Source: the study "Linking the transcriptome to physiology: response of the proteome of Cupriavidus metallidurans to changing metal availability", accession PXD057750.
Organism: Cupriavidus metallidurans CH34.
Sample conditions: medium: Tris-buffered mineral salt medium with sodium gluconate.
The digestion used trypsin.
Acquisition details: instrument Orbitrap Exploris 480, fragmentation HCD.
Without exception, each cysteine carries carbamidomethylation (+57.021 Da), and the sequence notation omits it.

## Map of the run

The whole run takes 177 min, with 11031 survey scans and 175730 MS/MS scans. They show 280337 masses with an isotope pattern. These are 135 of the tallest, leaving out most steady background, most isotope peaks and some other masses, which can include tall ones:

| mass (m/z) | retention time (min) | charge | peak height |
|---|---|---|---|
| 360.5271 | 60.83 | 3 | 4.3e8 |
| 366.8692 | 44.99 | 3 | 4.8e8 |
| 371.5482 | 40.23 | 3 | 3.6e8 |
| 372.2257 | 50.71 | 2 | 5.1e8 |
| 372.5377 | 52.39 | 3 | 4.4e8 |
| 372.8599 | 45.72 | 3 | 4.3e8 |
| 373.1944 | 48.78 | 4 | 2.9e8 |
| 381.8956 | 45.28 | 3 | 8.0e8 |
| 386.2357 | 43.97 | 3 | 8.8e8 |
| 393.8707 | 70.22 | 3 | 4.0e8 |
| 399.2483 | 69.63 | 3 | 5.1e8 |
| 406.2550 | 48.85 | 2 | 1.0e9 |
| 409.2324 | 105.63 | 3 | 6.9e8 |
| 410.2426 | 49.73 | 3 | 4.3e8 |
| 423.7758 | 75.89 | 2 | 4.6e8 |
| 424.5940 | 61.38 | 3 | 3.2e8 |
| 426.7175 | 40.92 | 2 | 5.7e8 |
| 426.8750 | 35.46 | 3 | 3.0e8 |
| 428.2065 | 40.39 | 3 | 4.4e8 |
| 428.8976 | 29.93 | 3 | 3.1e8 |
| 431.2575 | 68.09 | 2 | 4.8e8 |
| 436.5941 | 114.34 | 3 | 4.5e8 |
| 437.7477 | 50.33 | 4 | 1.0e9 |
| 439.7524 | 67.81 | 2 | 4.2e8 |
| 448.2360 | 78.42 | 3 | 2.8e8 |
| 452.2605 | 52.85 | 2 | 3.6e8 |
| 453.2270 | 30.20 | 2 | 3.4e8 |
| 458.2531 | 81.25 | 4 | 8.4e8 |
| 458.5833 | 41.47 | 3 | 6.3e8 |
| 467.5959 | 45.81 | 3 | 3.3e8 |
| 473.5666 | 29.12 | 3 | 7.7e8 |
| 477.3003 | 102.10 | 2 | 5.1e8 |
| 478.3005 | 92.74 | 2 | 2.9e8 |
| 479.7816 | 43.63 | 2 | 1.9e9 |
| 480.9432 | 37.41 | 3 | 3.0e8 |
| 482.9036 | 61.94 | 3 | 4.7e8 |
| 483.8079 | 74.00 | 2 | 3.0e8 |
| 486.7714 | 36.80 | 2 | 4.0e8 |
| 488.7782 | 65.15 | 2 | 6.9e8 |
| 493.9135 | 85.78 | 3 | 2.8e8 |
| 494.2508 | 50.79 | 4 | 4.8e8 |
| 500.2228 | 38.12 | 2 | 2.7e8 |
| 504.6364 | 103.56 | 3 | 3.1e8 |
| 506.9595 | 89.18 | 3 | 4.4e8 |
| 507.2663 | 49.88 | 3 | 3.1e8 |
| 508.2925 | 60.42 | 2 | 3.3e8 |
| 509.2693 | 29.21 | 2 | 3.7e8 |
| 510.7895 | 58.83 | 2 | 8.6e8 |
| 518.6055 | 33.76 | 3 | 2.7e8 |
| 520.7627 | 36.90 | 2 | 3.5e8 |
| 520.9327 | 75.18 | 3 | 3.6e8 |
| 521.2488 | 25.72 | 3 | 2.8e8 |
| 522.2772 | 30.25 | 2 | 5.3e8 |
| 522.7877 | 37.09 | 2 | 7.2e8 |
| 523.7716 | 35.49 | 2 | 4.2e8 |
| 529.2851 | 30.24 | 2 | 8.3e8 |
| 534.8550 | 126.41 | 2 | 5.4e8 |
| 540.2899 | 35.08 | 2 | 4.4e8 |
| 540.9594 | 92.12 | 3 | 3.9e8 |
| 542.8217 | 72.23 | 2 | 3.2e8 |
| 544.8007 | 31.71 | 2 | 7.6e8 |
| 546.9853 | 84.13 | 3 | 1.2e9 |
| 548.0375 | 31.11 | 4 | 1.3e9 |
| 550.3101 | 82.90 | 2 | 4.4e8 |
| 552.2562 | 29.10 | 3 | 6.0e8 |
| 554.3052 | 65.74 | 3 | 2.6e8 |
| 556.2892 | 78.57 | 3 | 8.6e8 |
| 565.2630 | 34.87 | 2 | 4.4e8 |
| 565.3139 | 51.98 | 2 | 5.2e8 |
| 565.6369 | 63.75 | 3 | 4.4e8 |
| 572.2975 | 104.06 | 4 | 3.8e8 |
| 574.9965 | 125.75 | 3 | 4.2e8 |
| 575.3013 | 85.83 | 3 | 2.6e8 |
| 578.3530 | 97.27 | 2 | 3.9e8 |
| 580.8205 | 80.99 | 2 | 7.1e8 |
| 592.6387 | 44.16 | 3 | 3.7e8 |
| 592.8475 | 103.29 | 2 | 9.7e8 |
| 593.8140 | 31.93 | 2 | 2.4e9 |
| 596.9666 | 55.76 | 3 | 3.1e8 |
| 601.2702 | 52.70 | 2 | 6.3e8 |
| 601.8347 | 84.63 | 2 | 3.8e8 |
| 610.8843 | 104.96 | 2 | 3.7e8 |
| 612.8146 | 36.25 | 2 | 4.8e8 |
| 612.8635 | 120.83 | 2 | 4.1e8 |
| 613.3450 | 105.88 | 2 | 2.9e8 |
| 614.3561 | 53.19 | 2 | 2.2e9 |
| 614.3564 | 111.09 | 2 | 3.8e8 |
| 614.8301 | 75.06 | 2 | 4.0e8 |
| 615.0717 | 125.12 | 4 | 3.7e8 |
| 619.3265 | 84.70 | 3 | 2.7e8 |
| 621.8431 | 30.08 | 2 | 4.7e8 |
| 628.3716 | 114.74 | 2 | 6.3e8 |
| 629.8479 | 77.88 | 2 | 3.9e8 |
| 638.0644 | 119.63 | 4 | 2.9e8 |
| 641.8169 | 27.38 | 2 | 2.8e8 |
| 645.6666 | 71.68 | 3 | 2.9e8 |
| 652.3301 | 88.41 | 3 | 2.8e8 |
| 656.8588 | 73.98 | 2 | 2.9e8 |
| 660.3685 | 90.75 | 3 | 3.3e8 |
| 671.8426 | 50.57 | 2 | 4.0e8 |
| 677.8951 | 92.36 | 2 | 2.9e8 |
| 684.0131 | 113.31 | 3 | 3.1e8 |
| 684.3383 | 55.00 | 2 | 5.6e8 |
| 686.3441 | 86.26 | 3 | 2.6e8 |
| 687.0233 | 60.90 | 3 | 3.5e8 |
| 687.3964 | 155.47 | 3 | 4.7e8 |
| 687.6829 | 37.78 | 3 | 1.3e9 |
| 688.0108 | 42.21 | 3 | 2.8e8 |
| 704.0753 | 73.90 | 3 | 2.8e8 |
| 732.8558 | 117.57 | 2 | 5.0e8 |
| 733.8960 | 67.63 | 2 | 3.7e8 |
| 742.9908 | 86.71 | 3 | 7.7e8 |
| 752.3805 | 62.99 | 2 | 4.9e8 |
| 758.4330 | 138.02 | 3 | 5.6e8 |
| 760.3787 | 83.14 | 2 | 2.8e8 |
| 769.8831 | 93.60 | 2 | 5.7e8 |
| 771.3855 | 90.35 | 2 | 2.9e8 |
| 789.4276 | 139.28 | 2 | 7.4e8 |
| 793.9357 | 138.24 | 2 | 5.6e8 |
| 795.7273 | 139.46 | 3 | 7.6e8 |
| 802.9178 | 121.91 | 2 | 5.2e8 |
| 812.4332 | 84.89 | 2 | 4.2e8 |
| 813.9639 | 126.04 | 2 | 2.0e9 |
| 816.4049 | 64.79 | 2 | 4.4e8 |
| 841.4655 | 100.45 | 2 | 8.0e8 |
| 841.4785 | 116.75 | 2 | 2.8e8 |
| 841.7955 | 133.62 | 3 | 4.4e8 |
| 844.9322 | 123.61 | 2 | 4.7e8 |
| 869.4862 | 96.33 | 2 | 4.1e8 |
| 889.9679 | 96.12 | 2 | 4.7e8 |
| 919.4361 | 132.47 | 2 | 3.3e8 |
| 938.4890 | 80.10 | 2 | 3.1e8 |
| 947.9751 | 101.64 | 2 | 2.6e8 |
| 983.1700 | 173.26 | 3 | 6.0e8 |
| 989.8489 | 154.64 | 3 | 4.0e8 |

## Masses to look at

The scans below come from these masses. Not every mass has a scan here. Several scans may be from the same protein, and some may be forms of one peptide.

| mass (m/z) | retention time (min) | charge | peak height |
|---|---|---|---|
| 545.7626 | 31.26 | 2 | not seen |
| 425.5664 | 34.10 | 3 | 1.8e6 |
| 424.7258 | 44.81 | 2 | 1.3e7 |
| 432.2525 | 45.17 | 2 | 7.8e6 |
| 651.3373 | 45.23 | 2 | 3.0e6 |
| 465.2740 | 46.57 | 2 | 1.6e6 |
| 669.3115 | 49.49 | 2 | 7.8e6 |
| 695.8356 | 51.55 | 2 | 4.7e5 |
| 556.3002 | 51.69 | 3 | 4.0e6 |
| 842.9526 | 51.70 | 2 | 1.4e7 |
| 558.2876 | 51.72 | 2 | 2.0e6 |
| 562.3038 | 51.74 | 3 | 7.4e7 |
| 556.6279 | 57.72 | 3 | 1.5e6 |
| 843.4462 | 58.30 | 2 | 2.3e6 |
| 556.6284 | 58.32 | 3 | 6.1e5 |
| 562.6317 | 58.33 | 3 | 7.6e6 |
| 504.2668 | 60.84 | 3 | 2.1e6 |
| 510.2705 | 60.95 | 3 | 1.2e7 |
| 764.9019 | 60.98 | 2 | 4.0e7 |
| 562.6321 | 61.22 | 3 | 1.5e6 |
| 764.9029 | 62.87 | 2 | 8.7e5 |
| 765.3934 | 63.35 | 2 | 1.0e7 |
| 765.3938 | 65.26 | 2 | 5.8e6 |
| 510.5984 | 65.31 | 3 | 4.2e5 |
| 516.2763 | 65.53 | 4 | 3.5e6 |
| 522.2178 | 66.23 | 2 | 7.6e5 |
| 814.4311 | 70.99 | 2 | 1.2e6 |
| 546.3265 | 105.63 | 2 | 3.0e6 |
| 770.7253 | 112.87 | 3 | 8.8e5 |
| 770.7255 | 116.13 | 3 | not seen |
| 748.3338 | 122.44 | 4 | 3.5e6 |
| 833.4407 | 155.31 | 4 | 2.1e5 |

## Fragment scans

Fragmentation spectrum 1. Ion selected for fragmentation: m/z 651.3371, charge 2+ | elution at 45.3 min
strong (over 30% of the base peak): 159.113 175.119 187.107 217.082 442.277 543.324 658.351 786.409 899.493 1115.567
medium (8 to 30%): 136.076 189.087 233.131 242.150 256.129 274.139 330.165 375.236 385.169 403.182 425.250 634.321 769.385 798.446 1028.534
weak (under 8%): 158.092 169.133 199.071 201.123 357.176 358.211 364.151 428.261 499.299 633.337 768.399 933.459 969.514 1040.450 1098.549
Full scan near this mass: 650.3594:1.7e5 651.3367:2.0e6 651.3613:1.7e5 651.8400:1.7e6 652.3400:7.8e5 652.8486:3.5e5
Peak labels:
175.119  y1+ +R
442.277  y4+ +PAV
543.324  y5+ +T
658.351  y6+ +D
786.409  y7+ +Q
899.493  y8+ +L
1028.534  y9+ +E
1115.567  y10+ +S
187.107  b2+ +SV
274.139  b3+ +S
403.182  b4+ +E
158.092  y1-NH3+
425.250  y4-NH3+
768.399  y7-H2O+
769.385  y7-NH3+
1098.549  y10-NH3+
256.129  b3-H2O+
385.169  b4-H2O+
159.113  a2+
189.087  internal-SE-CO
199.071  internal-SE-H2O
217.082  internal-SE
242.150  internal-LQ
330.165  internal-SEL
357.176  internal-LQD
Suggested sequence: SVSELQDTPAVR, probability 0.99
From: Large ribosomal subunit protein uL30 (rpmD, Q1LI55)

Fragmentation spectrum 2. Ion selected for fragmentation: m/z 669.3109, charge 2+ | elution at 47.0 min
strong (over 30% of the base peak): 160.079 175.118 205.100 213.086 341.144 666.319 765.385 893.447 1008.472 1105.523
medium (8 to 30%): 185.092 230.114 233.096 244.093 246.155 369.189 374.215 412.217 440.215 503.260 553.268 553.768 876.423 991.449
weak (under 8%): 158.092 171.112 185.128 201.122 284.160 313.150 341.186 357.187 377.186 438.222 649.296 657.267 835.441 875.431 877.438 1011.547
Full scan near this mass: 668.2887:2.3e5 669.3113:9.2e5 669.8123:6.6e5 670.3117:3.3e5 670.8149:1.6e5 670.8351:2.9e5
Peak labels:
175.118  y1+ +R
246.155  y2+ +A
374.215  y3+ +Q
503.260  y4+ +E
666.319  y5+ +Y
765.385  y6+ +V
893.447  y7+ +Q
1008.472  y8+ +D
1105.523  y9+ +P
553.268  y9++
233.096  b2+ +MT
158.092  y1-NH3+
357.187  y3-NH3+
649.296  y5-NH3+
875.431  y7-H2O+
876.423  y7-NH3+
438.222  y7-H2O++
991.449  y8-NH3+
205.100  a2+
185.092  internal-PD-CO
213.086  internal-PD
244.093  internal-DQ
341.144  internal-PDQ
440.215  internal-PDQV
553.768  y9++ isotope
Suggested sequence: MTPDQVYEQAR, probability 0.99
From: 2-isopropylmalate synthase (leuA, Q1LPX2)

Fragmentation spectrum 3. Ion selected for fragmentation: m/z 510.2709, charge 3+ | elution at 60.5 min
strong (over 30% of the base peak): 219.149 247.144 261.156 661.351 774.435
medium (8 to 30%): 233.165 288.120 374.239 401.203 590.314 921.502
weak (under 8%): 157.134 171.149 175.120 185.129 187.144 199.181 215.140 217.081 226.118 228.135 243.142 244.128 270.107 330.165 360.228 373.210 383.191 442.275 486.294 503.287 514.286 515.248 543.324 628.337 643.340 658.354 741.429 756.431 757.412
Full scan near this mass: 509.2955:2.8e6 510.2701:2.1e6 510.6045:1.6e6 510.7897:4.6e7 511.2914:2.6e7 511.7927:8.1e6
Compared with scan 1, this peptide measures about 227.13 Da heavier. The peaks in common include that scan's y1+, y4+, y5+ and y6+.
Peak labels:
175.120  y1+ +R
442.275  y4+ +PAV
543.324  y5+ +T
658.354  y6+ +D
228.135  b2+ +LN
Suggested sequence: LNSVSELQDTPAVR, probability 0.90
From: Large ribosomal subunit protein uL30 (rpmD, Q1LI55)
Likely co-fragmented peptide: VFLASEINK/2 at m/z 510.79, with b2+ 247.144, y2+ 261.156, b3+ 360.228, y3+ 374.239, y4+ 503.287, y5+ 590.314, y6+ 661.351, y7+ 774.435, y8+ 921.502

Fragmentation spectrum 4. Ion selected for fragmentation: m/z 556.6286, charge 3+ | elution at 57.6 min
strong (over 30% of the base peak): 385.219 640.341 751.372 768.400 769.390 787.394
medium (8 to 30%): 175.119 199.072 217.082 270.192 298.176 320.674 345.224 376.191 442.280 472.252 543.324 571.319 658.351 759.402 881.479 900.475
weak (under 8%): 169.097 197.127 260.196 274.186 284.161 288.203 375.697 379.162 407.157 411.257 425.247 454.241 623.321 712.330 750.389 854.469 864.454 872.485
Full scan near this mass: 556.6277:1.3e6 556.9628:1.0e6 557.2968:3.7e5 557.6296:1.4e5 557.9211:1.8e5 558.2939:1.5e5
Relative to scan 3, this peptide measures about 139.07 Da heavier. Recurring here: that scan's y1+, y4+, y5+ and y6+.
Peak labels:
175.119  y1+ +R
274.186  y2+ +V
345.224  y3+ +A
442.280  y4+ +P
543.324  y5+ +T
658.351  y6+ +D
270.192  b2+ +RL
454.241  b4+ +N[-17.0265]S
640.341  b6+ +VS
320.674  b6++
769.390  b7+ +E
425.247  y4-NH3+
768.400  y7-H2O+
881.479  y8-H2O+
623.321  b6-NH3+
751.372  b7-H2O+
376.191  b7-H2O++
864.454  b8-H2O+
169.097  internal-PA
199.072  internal-SE-H2O
217.082  internal-SE
Suggested sequence: RLN[-17.0265]SVSELQDTPAVR, probability 0.70; another sequence or form, probability 0.30
From: Large ribosomal subunit protein uL30 (rpmD, Q1LI55), if the peptide is right

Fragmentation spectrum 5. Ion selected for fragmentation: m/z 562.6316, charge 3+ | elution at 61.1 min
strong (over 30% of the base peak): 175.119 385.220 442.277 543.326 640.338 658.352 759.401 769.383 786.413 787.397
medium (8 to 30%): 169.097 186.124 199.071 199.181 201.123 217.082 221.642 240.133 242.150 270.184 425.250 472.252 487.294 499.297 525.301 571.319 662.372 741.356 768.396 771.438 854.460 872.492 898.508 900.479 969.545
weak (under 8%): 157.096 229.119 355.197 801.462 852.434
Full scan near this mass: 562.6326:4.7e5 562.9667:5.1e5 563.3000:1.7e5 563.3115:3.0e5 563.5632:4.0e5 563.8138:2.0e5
Relative to scan 3, the neutral mass is about 157.08 Da heavier. Shared peaks include scan 3's y1+, y4+ and y5+. Shifted by that mass: scan 3's b2+ to 385.220 (b3+ here).
Peak labels:
175.119  y1+ +R
442.277  y4+ +PAV
221.642  y4++
543.326  y5+ +T
786.413  y7+ +QD
385.220  b3+ +RLN[+0.9840]
472.252  b4+ +S
571.319  b5+ +V
658.352  b6+ +S
787.397  b7+ +E
900.479  b8+ +L
425.250  y4-NH3+
768.396  y7-H2O+
640.338  b6-H2O+
769.383  b7-H2O+
759.401  a7+
169.097  internal-PA
199.071  internal-SE-H2O
201.123  internal-LN[+0.9840]-CO
217.082  internal-SE
229.119  internal-LN[+0.9840]
242.150  internal-LQ
Suggested sequence: RLN[+0.9840]SVSELQDTPAVR, probability 0.90
From: Large ribosomal subunit protein uL30 (rpmD, Q1LI55)

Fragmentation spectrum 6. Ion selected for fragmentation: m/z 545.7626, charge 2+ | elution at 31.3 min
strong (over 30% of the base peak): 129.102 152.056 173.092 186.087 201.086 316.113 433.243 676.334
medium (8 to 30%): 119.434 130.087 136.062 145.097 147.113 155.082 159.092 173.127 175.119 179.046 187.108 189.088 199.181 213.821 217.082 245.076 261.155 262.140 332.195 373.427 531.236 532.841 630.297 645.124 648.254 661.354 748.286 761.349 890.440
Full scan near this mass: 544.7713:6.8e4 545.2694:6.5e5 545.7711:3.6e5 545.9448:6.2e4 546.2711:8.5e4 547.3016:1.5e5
Peak labels:
147.113  y1+ +K
261.155  y2+ +N
332.195  y3+ +A
433.243  y4+ +T
676.334  y6+ +GW
890.440  y8+ +DV
201.086  b2+ +AE
316.113  b3+ +D
129.102  y1-H2O+
130.087  y1-NH3+
173.092  a2+
186.087  internal-AN
217.082  internal-ED-CO
245.076  internal-ED
159.092  imm. W
Suggested sequence: AEDVGWTANK, probability 0.99
From: 2-isopropylmalate synthase (leuA, Q1LPX2)

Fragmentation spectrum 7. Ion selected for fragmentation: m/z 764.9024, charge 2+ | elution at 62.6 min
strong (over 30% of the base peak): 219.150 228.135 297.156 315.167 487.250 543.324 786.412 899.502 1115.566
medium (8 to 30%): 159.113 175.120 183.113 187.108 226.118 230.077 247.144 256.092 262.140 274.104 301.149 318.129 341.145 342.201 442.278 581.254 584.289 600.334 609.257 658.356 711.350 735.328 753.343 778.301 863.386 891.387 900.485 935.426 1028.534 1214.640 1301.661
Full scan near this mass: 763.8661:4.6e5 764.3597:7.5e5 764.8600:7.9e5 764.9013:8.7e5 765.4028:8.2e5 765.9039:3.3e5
Same neutral mass as scan 3, at another charge, but 2 min later. Shared peaks include that scan's b2+, y1+, y4+, y5+ and y6+.
Peak labels:
175.120  y1+ +R
442.278  y4+ +PAV
543.324  y5+ +T
658.356  y6+ +D
786.412  y7+ +Q
899.502  y8+ +L
1028.534  y9+ +E
1115.566  y10+ +S
1214.640  y11+ +V
1301.661  y12+ +S
228.135  b2+ +LN
315.167  b3+ +S
297.156  b3-H2O+
159.113  internal-SV-CO
187.108  internal-SV
301.149  internal-NSV
Suggested sequence: LNSVSELQDTPAVR, probability 0.99
From: Large ribosomal subunit protein uL30 (rpmD, Q1LI55)

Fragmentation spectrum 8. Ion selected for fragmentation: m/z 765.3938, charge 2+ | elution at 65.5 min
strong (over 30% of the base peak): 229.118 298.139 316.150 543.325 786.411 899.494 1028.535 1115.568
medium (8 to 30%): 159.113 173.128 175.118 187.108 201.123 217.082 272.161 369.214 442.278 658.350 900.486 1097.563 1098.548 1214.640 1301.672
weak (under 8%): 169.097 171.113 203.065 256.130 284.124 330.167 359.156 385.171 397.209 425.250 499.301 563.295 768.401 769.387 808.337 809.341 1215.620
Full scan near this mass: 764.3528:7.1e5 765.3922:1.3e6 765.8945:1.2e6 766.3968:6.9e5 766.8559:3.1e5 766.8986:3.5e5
Relative to scan 3, the neutral mass is about 0.98 Da heavier. The peaks in common include scan 3's y1+, y4+, y5+ and y6+. Shifted by that mass: that scan's b2+ to 229.118.
Peak labels:
175.118  y1+ +R
442.278  y4+ +PAV
543.325  y5+ +T
658.350  y6+ +D
786.411  y7+ +Q
899.494  y8+ +L
1028.535  y9+ +E
1115.568  y10+ +S
1214.640  y11+ +V
1301.672  y12+ +S
229.118  b2+ +LN[+0.9840]
316.150  b3+ +S
425.250  y4-NH3+
768.401  y7-H2O+
769.387  y7-NH3+
1097.563  y10-H2O+
1098.548  y10-NH3+
298.139  b3-H2O+
397.209  b4-H2O+
201.123  a2+
159.113  internal-SV-CO
169.097  internal-PA
171.113  internal-AV
187.108  internal-SV
203.065  internal-N[+0.9840]S
217.082  internal-SE
330.167  internal-SEL
369.214  internal-TPAV
385.171  internal-DTPA
Suggested sequence: LN[+0.9840]SVSELQDTPAVR, probability 0.95
From: Large ribosomal subunit protein uL30 (rpmD, Q1LI55)

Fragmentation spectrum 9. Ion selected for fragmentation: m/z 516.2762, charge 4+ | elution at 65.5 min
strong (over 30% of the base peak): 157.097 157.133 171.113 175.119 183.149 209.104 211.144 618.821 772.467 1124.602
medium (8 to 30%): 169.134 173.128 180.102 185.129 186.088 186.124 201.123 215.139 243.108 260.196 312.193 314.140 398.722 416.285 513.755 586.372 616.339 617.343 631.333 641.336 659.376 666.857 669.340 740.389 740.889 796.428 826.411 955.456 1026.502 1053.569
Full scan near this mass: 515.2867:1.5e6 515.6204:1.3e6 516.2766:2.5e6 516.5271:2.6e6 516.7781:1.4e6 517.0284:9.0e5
Peak labels:
260.196  y2+ +LK
416.285  y4+ +GV
659.376  y6+ +QD
796.428  y7+ +H
398.722  y7++
1053.569  y10+ +SGI
1124.602  y11+ +A
631.333  y12++ +H
666.857  y13++ +A
740.389  y14++ +F
171.113  b2+ +AV
243.108  internal-GAN
740.889  y14++ isotope
Suggested sequence: AVVGANAFAHASGIHQDGVLK, probability 0.99
From: 2-isopropylmalate synthase (leuA, Q1LPX2)

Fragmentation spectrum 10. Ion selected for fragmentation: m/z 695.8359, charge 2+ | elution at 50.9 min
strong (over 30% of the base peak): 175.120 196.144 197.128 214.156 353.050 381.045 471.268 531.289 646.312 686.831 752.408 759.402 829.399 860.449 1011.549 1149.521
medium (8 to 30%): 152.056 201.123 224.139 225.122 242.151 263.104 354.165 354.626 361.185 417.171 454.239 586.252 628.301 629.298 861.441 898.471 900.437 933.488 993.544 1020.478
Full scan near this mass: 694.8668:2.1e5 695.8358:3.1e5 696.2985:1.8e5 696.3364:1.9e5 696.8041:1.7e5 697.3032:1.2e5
Peak labels:
175.120  y1+ +R
361.185  y3+ +GE
531.289  y5+ +GL
646.312  y6+ +N[+0.9840]
759.402  y7+ +I
860.449  y8+ +T
1020.478  y9+ +C
1149.521  y10+ +E
242.151  b2+ +QI
628.301  y6-H2O+
629.298  y6-NH3+
224.139  b2-H2O+
225.122  b2-NH3+
354.165  b3-NH3+
214.156  a2+
686.831  prec-H2O++
Suggested sequence: QIECTIN[+0.9840]GLGER, probability 0.99
From: 2-isopropylmalate synthase (leuA, Q1LPX2)

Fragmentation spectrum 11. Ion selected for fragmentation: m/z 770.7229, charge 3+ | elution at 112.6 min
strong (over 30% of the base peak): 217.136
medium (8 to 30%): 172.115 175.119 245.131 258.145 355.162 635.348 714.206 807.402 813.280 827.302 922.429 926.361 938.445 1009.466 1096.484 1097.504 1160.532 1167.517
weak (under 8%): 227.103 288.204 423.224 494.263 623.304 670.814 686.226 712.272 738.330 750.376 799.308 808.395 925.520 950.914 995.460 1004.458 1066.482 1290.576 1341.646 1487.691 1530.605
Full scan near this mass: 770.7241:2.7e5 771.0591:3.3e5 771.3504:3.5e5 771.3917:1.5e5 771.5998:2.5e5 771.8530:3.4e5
Peak labels:
175.119  y1+ +R
288.204  y2+ +I
635.348  y5+ +FEA
750.376  y6+ +D
807.402  y7+ +G
922.429  y8+ +N[+0.9840]
1009.466  y9+ +S
1096.484  y10+ +S
1167.517  y11+ +A
925.520  b9+
Suggested sequence: LKVDVIEAGFAASSN[+0.9840]GDFEAIR, probability 0.90
From: 2-isopropylmalate synthase (leuA, Q1LPX2)

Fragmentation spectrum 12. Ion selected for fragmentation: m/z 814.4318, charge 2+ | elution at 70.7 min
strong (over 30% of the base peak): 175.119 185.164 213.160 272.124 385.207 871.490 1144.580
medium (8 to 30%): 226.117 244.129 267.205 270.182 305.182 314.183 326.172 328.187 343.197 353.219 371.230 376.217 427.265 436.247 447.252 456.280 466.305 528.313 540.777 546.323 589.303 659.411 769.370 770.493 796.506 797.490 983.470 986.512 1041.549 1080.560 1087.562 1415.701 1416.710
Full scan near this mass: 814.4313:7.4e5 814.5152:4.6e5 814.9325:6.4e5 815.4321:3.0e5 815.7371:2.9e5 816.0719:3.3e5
Peak labels:
305.182  y3+ +SAK
376.217  y4+ +A
447.252  y5+ +A
546.323  y6+ +V
659.411  y7+ +I
871.490  y9+ +PD
436.247  y9++
986.512  y10+ +D
1087.562  y11+ +T
1144.580  y12+ +G
1415.701  y15+ +N[+0.9840]GV
213.160  b2+ +IV
328.187  b3+ +N[+0.9840]
385.207  b4+ +G
528.313  y6-H2O+
185.164  a2+
272.124  internal-VN[+0.9840]G
326.172  internal-PDI
1416.710  y15+ isotope
Suggested sequence: IVN[+0.9840]GVGTDPDIVAASAK, probability 0.99
From: 2-isopropylmalate synthase (leuA, Q1LPX2)

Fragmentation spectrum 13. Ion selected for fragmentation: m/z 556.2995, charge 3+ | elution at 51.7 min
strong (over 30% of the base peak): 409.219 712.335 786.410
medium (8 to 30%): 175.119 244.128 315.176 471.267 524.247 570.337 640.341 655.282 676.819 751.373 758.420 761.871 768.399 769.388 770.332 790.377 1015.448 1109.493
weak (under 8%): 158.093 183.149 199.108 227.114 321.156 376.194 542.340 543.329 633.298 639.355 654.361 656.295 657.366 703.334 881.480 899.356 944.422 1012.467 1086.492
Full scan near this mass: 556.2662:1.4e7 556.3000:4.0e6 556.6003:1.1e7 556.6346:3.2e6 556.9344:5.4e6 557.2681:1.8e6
Peak labels:
175.119  y1+ +R
543.329  y5+
640.341  y6+ +D[-18.0106]
768.399  y7+ +Q
881.480  y8+ +L
471.267  b4+
570.337  b5+ +V
657.366  b6+ +S
786.410  b7+ +E
158.093  y1-NH3+
751.373  y7-NH3+
376.194  y7-NH3++
639.355  b6-H2O+
769.388  b7-NH3+
542.340  a5+
758.420  a7+
Suggested sequence: RLNSVSELQD[-18.0106]TPAVR, probability 0.70; RLNSVSELQDT[-18.0106]PAVR, probability 0.10; RLNSVSE[-18.0106]LQDTPAVR, probability 0.05
The peaks do not settle the modification site.
From: Large ribosomal subunit protein uL30 (rpmD, Q1LI55)

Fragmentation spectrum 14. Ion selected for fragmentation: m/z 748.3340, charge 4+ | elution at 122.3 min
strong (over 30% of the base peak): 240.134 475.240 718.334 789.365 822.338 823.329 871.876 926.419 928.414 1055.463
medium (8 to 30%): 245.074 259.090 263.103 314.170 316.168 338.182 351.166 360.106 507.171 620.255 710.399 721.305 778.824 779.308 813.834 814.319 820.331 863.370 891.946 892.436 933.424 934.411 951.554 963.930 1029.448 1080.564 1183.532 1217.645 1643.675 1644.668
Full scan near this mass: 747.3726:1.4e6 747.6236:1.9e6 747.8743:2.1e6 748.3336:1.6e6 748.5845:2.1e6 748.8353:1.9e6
Peak labels:
338.182  y2+ +YR
475.240  y3+ +H
718.334  y5+ +NE
789.365  y6+ +A
926.419  y7+ +H
1055.463  y8+ +E
1183.532  y9+ +Q
721.305  y11++ +EE
778.824  y12++ +D
1643.675  y13+ +S
822.338  y13++
871.876  y14++ +V
928.414  y15++ +I
963.930  y16++ +A
1029.448  y17++ +M
314.170  b3+ +AEI
820.331  b7+
933.424  b8+ +I
813.834  y13-NH3++
863.370  y14-NH3++
245.074  internal-DE
259.090  internal-EE
263.103  internal-FD
316.168  internal-IMA
360.106  internal-DED
507.171  internal-FDED
1644.668  y13+ isotope
Suggested sequence: AEIFDEDIMAIVSDEEQEHANEHYR, probability 0.99
From: 2-isopropylmalate synthase (leuA, Q1LPX2)

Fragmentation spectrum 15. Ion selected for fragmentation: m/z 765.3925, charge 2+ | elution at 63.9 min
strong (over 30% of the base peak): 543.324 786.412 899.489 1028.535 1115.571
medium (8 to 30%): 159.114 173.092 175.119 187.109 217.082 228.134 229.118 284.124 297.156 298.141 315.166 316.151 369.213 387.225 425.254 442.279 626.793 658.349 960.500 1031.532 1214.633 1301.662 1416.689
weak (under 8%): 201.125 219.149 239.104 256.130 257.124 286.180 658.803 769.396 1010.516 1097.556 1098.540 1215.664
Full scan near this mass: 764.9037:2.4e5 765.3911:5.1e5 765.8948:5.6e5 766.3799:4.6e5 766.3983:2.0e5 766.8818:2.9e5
The same precursor as scan 8, but 2 min earlier. The peaks in common include scan 8's y5+, y6+, y7+, y8+, y9+, y10+, y11+ and y12+.
Peak labels:
175.119  y1+ +R
442.279  y4+ +PAV
543.324  y5+ +T
658.349  y6+ +D
786.412  y7+ +Q
899.489  y8+ +L
1028.535  y9+ +E
1115.571  y10+ +S
1214.633  y11+ +V
1301.662  y12+ +S
1416.689  y13+ +N[+0.9840]
229.118  b2+ +LN[+0.9840]
316.151  b3+ +S
425.254  y4-NH3+
769.396  y7-NH3+
1010.516  y9-H2O+
1097.556  y10-H2O+
1098.540  y10-NH3+
298.141  b3-H2O+
201.125  a2+
159.114  internal-SV-CO
187.109  internal-SV
217.082  internal-SE
369.213  internal-TPAV
Suggested sequence: LN[+0.9840]SVSELQDTPAVR, probability 0.98
From: Large ribosomal subunit protein uL30 (rpmD, Q1LI55)

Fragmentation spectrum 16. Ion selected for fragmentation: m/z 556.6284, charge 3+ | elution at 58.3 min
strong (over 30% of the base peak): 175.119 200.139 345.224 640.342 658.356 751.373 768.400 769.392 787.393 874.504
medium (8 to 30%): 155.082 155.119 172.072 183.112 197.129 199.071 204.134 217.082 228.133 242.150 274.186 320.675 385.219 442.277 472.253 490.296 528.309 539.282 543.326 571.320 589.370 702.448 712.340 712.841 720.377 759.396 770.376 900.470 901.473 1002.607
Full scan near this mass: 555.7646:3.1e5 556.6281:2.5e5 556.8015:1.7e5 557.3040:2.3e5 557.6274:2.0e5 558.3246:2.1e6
Relative to scan 5, the neutral mass is about 18.01 Da lighter. Shared peaks include that scan's y1+, y4+ and y5+. Moved by the same mass: scan 5's b6+ to 640.342, b7+ to 769.392.
Peak labels:
175.119  y1+ +R
274.186  y2+ +V
345.224  y3+ +A
442.277  y4+ +P
543.326  y5+ +T
658.356  y6+ +D
640.342  b6+
320.675  b6++
769.392  b7+ +E
768.400  y7-H2O+
751.373  b7-H2O+
Suggested sequence: RLN[-17.0265]SVSELQDTPAVR, probability 0.65; another sequence or form, probability 0.35
From: Large ribosomal subunit protein uL30 (rpmD, Q1LI55), if the peptide is right

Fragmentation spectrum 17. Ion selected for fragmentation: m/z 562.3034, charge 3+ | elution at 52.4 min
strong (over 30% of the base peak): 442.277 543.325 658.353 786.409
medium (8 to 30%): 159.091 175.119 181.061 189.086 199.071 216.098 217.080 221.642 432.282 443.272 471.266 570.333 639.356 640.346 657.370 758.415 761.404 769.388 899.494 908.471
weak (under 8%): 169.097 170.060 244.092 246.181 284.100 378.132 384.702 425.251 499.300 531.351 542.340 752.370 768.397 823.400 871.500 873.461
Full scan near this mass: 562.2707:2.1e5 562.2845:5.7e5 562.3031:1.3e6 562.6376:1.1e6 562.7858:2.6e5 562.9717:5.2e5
Compared with scan 5, this peptide measures about 0.98 Da lighter. Shared peaks include scan 5's y1+, y4+, y4++ and y5+. Moved by the same mass: scan 5's b4+ to 471.266, b5+ to 570.333, b6+ to 657.370, b7+ to 786.409, b8+ to 899.494.
Peak labels:
175.119  y1+ +R
442.277  y4+ +PAV
221.642  y4++
543.325  y5+ +T
658.353  y6+ +D
471.266  b4+
570.333  b5+ +V
657.370  b6+ +S
786.409  b7+ +E
899.494  b8+ +L
425.251  y4-NH3+
639.356  b6-H2O+
640.346  b6-NH3+
768.397  b7-H2O+
769.388  b7-NH3+
384.702  b7-H2O++
443.272  a4+
542.340  a5+
758.415  a7+
871.500  a8+
169.097  internal-PA
189.086  internal-SE-CO
199.071  internal-SE-H2O
216.098  internal-QD-CO
217.080  internal-SE
244.092  internal-QD
Suggested sequence: RLNSVSELQDTPAVR, probability 0.99
From: Large ribosomal subunit protein uL30 (rpmD, Q1LI55)

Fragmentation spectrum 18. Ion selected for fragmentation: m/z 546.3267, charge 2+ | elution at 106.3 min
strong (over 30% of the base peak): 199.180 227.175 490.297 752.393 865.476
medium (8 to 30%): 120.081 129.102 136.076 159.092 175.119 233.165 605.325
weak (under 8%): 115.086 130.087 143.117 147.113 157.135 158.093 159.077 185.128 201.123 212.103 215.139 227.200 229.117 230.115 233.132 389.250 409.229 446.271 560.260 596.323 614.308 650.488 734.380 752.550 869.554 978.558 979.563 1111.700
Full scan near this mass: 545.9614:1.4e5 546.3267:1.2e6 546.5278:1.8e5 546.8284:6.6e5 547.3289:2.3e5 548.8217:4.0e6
Peak labels:
175.119  y1+ +R
389.250  y3+ +TL
490.297  y4+ +T
605.325  y5+ +D
752.393  y6+ +F
865.476  y7+ +I
978.558  y8+ +I
227.175  b2+ +LI
158.093  y1-NH3+
734.380  y6-H2O+
199.180  a2+
215.139  internal-TL
120.081  imm. F
979.563  y8+ isotope
Suggested sequence: LIIFDTTLR, probability 0.99
From: 2-isopropylmalate synthase (leuA, Q1LPX2)

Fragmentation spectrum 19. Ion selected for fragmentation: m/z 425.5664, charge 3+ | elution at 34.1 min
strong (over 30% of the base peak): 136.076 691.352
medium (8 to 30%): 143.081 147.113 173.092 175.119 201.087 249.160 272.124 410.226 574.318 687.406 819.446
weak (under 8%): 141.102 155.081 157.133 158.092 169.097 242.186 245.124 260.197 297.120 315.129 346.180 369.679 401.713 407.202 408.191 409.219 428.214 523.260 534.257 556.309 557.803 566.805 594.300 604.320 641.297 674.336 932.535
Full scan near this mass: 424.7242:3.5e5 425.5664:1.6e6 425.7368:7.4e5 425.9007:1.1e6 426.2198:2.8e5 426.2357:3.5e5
Peak labels:
175.119  y1+ +R
409.219  y3+ +SF
523.260  y4+ +N
594.300  y5+ +A
691.352  y6+ +P
346.180  y6++
819.446  y7+ +K
410.226  y7++
932.535  y8+ +L
566.805  y10++ +EA
143.081  b2+ +AA
272.124  b3+ +E
158.092  y1-NH3+
401.713  y7-NH3++
557.803  y10-H2O++
141.102  internal-PA-CO
169.097  internal-PA
173.092  internal-AE-CO
201.087  internal-AE
242.186  internal-LK
Suggested sequence: AAEALKPANSFR, probability 0.99
From: 2-isopropylmalate synthase (leuA, Q1LPX2)

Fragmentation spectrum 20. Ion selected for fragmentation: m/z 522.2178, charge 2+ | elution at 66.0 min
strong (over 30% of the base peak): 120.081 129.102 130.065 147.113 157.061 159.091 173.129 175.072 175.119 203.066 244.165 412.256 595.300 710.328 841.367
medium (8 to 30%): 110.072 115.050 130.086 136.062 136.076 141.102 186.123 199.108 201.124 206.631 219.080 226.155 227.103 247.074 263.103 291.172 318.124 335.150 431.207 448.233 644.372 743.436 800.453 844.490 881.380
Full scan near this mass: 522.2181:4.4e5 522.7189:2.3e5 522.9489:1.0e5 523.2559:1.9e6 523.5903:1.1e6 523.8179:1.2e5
Peak labels:
175.119  y1+ +R
335.150  y2+ +C
448.233  y3+ +L
595.300  y4+ +F
710.328  y5+ +D
841.367  y6+ +M
203.066  b2+ +SD
318.124  y2-NH3+
431.207  y3-NH3+
175.072  a2+
219.080  internal-DM-CO
247.074  internal-DM
263.103  internal-DF
120.081  imm. F
Suggested sequence: SDMDFLCR, probability 0.99
From: 2-isopropylmalate synthase (leuA, Q1LPX2)

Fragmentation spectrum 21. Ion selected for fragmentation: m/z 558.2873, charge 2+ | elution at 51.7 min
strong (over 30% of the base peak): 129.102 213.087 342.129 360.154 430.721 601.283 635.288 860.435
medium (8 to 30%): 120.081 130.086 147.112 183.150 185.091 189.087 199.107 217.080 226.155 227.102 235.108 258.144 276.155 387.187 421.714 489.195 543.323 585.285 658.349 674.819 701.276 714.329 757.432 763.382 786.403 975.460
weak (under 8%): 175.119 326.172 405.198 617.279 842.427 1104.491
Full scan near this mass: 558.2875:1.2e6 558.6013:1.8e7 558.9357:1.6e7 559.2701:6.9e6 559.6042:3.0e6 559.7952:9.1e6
Relative to scan 1, the neutral mass is about 186.10 Da lighter. Recurring here: that scan's y1+, y5+, y6+ and y7+. Shifted by that mass: that scan's b4+ to 217.080 (b2+ here).
Peak labels:
175.119  y1+ +R
543.323  y5+
658.349  y6+ +D
786.403  y7+ +Q
217.080  b2+ +SE
189.087  a2+
Suggested sequence: SELQDTPAVR, probability 0.80; another sequence or form, probability 0.20
From: Large ribosomal subunit protein uL30 (rpmD, Q1LI55), if the peptide is right

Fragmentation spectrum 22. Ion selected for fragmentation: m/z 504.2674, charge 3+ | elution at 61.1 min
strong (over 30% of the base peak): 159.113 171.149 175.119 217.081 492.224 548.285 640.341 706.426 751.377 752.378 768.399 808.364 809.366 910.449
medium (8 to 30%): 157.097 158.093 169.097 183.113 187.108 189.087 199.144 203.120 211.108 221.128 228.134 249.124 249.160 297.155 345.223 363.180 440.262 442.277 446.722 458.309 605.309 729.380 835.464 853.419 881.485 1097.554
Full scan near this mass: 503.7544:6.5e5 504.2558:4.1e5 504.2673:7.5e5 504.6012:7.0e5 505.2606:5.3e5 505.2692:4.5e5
Against scan 7, this peptide measures about 18.01 Da lighter. Shared peaks include that scan's b2+, y1+ and y4+. Shifted by that mass: that scan's y6+ to 640.341, y7+ to 768.399, y8+ to 881.485, y10+ to 1097.554.
Peak labels:
175.119  y1+ +R
345.223  y3+ +AV
442.277  y4+ +P
640.341  y6+ +DT[-18.0106]
768.399  y7+ +Q
881.485  y8+ +L
1097.554  y10+ +SE
228.134  b2+ +LN
158.093  y1-NH3+
751.377  y7-NH3+
211.108  b2-NH3+
297.155  b3-H2O+
Suggested sequence: LNSVSELQDT[-18.0106]PAVR, probability 0.55; LNSVSELQD[-18.0106]TPAVR, probability 0.35
The peaks do not settle the modification site.
From: Large ribosomal subunit protein uL30 (rpmD, Q1LI55)

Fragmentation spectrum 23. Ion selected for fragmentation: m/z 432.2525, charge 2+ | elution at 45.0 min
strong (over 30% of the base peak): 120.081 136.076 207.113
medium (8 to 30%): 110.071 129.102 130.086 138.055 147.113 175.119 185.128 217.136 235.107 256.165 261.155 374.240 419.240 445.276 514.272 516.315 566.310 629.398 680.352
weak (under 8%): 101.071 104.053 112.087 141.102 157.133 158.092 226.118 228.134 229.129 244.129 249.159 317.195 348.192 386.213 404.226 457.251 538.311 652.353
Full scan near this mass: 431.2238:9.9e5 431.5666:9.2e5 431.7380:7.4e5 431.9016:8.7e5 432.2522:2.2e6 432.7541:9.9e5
Peak labels:
147.113  y1+ +K
261.155  y2+ +N
374.240  y3+ +L
445.276  y4+ +A
516.315  y5+ +A
629.398  y6+ +L
235.107  b2+ +AY
348.192  b3+ +L
129.102  y1-H2O+
130.086  y1-NH3+
244.129  y2-NH3+
207.113  a2+
157.133  internal-LA-CO
185.128  internal-LA
228.134  internal-LN
256.165  internal-LAA
136.076  imm. Y
Suggested sequence: AYLAALNK, probability 0.99
From: 2-isopropylmalate synthase (leuA, Q1LPX2)

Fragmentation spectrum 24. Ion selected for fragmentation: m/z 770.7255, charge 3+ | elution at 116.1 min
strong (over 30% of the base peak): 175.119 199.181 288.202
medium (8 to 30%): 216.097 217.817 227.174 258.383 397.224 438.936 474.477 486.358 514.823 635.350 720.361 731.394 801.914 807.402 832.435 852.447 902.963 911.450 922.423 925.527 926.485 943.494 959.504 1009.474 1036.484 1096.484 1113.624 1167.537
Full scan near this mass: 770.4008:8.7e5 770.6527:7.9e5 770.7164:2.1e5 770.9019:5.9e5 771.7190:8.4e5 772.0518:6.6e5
Same precursor as scan 11, but 4 min later. The peaks in common include scan 11's y1+, y2+, y5+, y7+, y8+, y9+, y10+ and y11+.
Peak labels:
175.119  y1+ +R
288.202  y2+ +I
635.350  y5+ +FEA
807.402  y7+ +GD
922.423  y8+ +N[+0.9840]
1009.474  y9+ +S
1096.484  y10+ +S
1167.537  y11+ +A
925.527  b9+
Suggested sequence: LKVDVIEAGFAASSN[+0.9840]GDFEAIR, probability 0.90
From: 2-isopropylmalate synthase (leuA, Q1LPX2)

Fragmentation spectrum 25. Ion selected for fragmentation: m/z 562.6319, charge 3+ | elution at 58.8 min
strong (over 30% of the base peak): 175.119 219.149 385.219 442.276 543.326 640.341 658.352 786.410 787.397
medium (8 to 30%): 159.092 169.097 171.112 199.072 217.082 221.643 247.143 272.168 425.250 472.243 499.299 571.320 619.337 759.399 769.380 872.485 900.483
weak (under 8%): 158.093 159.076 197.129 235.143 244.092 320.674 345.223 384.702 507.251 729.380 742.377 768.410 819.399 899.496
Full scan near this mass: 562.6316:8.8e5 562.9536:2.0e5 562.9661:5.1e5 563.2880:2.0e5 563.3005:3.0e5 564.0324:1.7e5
Same precursor as scan 5, but 2 min earlier. The peaks in common include that scan's b6+, b7+, b8+, y1+, y4+, y4++, y5+ and y7+.
Peak labels:
175.119  y1+ +R
345.223  y3+ +AV
442.276  y4+ +P
221.643  y4++
543.326  y5+ +T
272.168  y5++
786.410  y7+ +QD
899.496  y8+ +L
385.219  b3+ +RLN[+0.9840]
571.320  b5+ +SV
658.352  b6+ +S
787.397  b7+ +E
900.483  b8+ +L
158.093  y1-NH3+
425.250  y4-NH3+
768.410  y7-H2O+
384.702  y7-H2O++
640.341  b6-H2O+
320.674  b6-H2O++
769.380  b7-H2O+
759.399  a7+
872.485  a8+
169.097  internal-PA
171.112  internal-AV
199.072  internal-SE-H2O
217.082  internal-SE
244.092  internal-QD
Suggested sequence: RLN[+0.9840]SVSELQDTPAVR, probability 0.90
From: Large ribosomal subunit protein uL30 (rpmD, Q1LI55)

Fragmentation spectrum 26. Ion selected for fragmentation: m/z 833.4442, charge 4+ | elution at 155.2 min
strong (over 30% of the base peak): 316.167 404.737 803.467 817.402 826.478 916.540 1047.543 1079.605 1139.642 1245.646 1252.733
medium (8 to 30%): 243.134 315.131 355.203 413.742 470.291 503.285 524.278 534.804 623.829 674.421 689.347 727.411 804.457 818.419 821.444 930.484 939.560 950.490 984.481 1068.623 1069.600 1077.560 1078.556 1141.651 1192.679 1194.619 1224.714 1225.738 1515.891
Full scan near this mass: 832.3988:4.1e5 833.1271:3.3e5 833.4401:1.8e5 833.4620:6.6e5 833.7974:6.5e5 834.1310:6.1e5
Peak labels:
821.444  y7+
950.490  y8+ +E
1047.543  y9+ +P
524.278  y9++
Suggested sequence: VLEGVIAEGATTINLPDTVGYAVPEGYAELIR, probability 0.60; another sequence or form, probability 0.40
From: 2-isopropylmalate synthase (leuA, Q1LPX2), if the peptide is right
Likely co-fragmented peptide: RLGAEVTVLEALPAFLGAADEGVAK/3 at m/z 833.13, with y5+ 503.285, y7+ 689.347, b7+ 727.411, y9+ 817.402, b8+ 826.478, y10+ 930.484, b9+ 939.560, y11+ 1077.560, b11+ 1139.642, y13+ 1245.646, b12+ 1252.733

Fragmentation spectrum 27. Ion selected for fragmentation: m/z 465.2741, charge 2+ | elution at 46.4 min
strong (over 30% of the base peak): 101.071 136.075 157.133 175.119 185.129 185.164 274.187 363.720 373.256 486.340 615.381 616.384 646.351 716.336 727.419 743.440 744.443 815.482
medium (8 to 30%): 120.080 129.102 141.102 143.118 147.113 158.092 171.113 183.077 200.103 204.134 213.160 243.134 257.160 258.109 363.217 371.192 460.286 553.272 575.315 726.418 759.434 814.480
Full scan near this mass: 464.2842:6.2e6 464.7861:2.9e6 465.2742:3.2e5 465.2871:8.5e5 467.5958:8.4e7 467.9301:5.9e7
Peak labels: none
Suggested sequence: none found
Several fragments fit a peptide of similar m/z: LAQELVVR/2 at m/z 464.28, with y1+ 175.119, b2+ 185.129, y2+ 274.187, y3+ 373.256, y4+ 486.340, y5+ 615.381, y6+ 743.440, y7+ 814.480

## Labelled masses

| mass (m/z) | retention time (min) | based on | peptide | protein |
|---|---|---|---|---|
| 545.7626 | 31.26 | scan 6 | AEDVGWTANK | leuA |
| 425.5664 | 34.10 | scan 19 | AAEALKPANSFR | leuA |
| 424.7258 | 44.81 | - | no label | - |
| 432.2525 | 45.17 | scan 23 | AYLAALNK | leuA |
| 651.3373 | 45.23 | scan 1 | SVSELQDTPAVR | rpmD |
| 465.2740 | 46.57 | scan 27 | no label | - |
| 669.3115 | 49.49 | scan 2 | MTPDQVYEQAR | leuA |
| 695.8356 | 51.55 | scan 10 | QIECTIN[+0.9840]GLGER | leuA |
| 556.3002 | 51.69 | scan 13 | RLNSVSELQD[-18.0106]TPAVR (site uncertain) | rpmD |
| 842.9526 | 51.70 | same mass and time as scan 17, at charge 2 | RLNSVSELQDTPAVR | rpmD |
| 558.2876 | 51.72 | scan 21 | SELQDTPAVR (uncertain) | rpmD, if the peptide is right |
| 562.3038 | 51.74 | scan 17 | RLNSVSELQDTPAVR | rpmD |
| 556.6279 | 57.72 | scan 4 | RLN[-17.0265]SVSELQDTPAVR (uncertain) | rpmD, if the peptide is right |
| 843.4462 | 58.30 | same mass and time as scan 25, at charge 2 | RLN[+0.9840]SVSELQDTPAVR | rpmD |
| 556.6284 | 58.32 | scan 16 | RLN[-17.0265]SVSELQDTPAVR (uncertain) | rpmD, if the peptide is right |
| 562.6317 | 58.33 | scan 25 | RLN[+0.9840]SVSELQDTPAVR | rpmD |
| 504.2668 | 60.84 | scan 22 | LNSVSELQDT[-18.0106]PAVR (site uncertain) | rpmD |
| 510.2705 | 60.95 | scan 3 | LNSVSELQDTPAVR | rpmD |
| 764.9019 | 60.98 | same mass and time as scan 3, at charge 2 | LNSVSELQDTPAVR | rpmD |
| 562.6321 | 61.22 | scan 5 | RLN[+0.9840]SVSELQDTPAVR | rpmD |
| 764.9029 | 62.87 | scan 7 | LNSVSELQDTPAVR | rpmD |
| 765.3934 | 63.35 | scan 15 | LN[+0.9840]SVSELQDTPAVR | rpmD |
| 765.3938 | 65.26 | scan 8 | LN[+0.9840]SVSELQDTPAVR | rpmD |
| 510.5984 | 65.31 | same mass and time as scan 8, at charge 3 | LN[+0.9840]SVSELQDTPAVR | rpmD |
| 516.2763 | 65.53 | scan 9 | AVVGANAFAHASGIHQDGVLK | leuA |
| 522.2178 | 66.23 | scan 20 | SDMDFLCR | leuA |
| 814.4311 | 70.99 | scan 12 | IVN[+0.9840]GVGTDPDIVAASAK | leuA |
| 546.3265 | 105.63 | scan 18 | LIIFDTTLR | leuA |
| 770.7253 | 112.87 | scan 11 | LKVDVIEAGFAASSN[+0.9840]GDFEAIR | leuA |
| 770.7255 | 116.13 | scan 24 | LKVDVIEAGFAASSN[+0.9840]GDFEAIR | leuA |
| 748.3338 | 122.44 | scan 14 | AEIFDEDIMAIVSDEEQEHANEHYR | leuA |
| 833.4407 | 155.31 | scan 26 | VLEGVIAEGATTINLPDTVGYAVPEGYAELIR (uncertain) | leuA, if the peptide is right |

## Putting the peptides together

- Scans 1, 3, 5, 7, 8, 13, 15, 17, 22 and 25: 3 peptides of Large ribosomal subunit protein uL30 (rpmD, Q1LI55). These scans cover residues 32-46 of its 60 residues. Scans 4, 16 and 21 may belong here too.
- Scans 2, 6, 9, 10, 11, 12, 14, 18, 19, 20, 23 and 24: 11 peptides of 2-isopropylmalate synthase (leuA, Q1LPX2). These scans cover residues 5-13, 38-59, 84-95, 113-123, 146-153, 225-236, 287-307, 317-326, 370-394 and 476-500 of its 513 residues. Scan 26 may belong here too.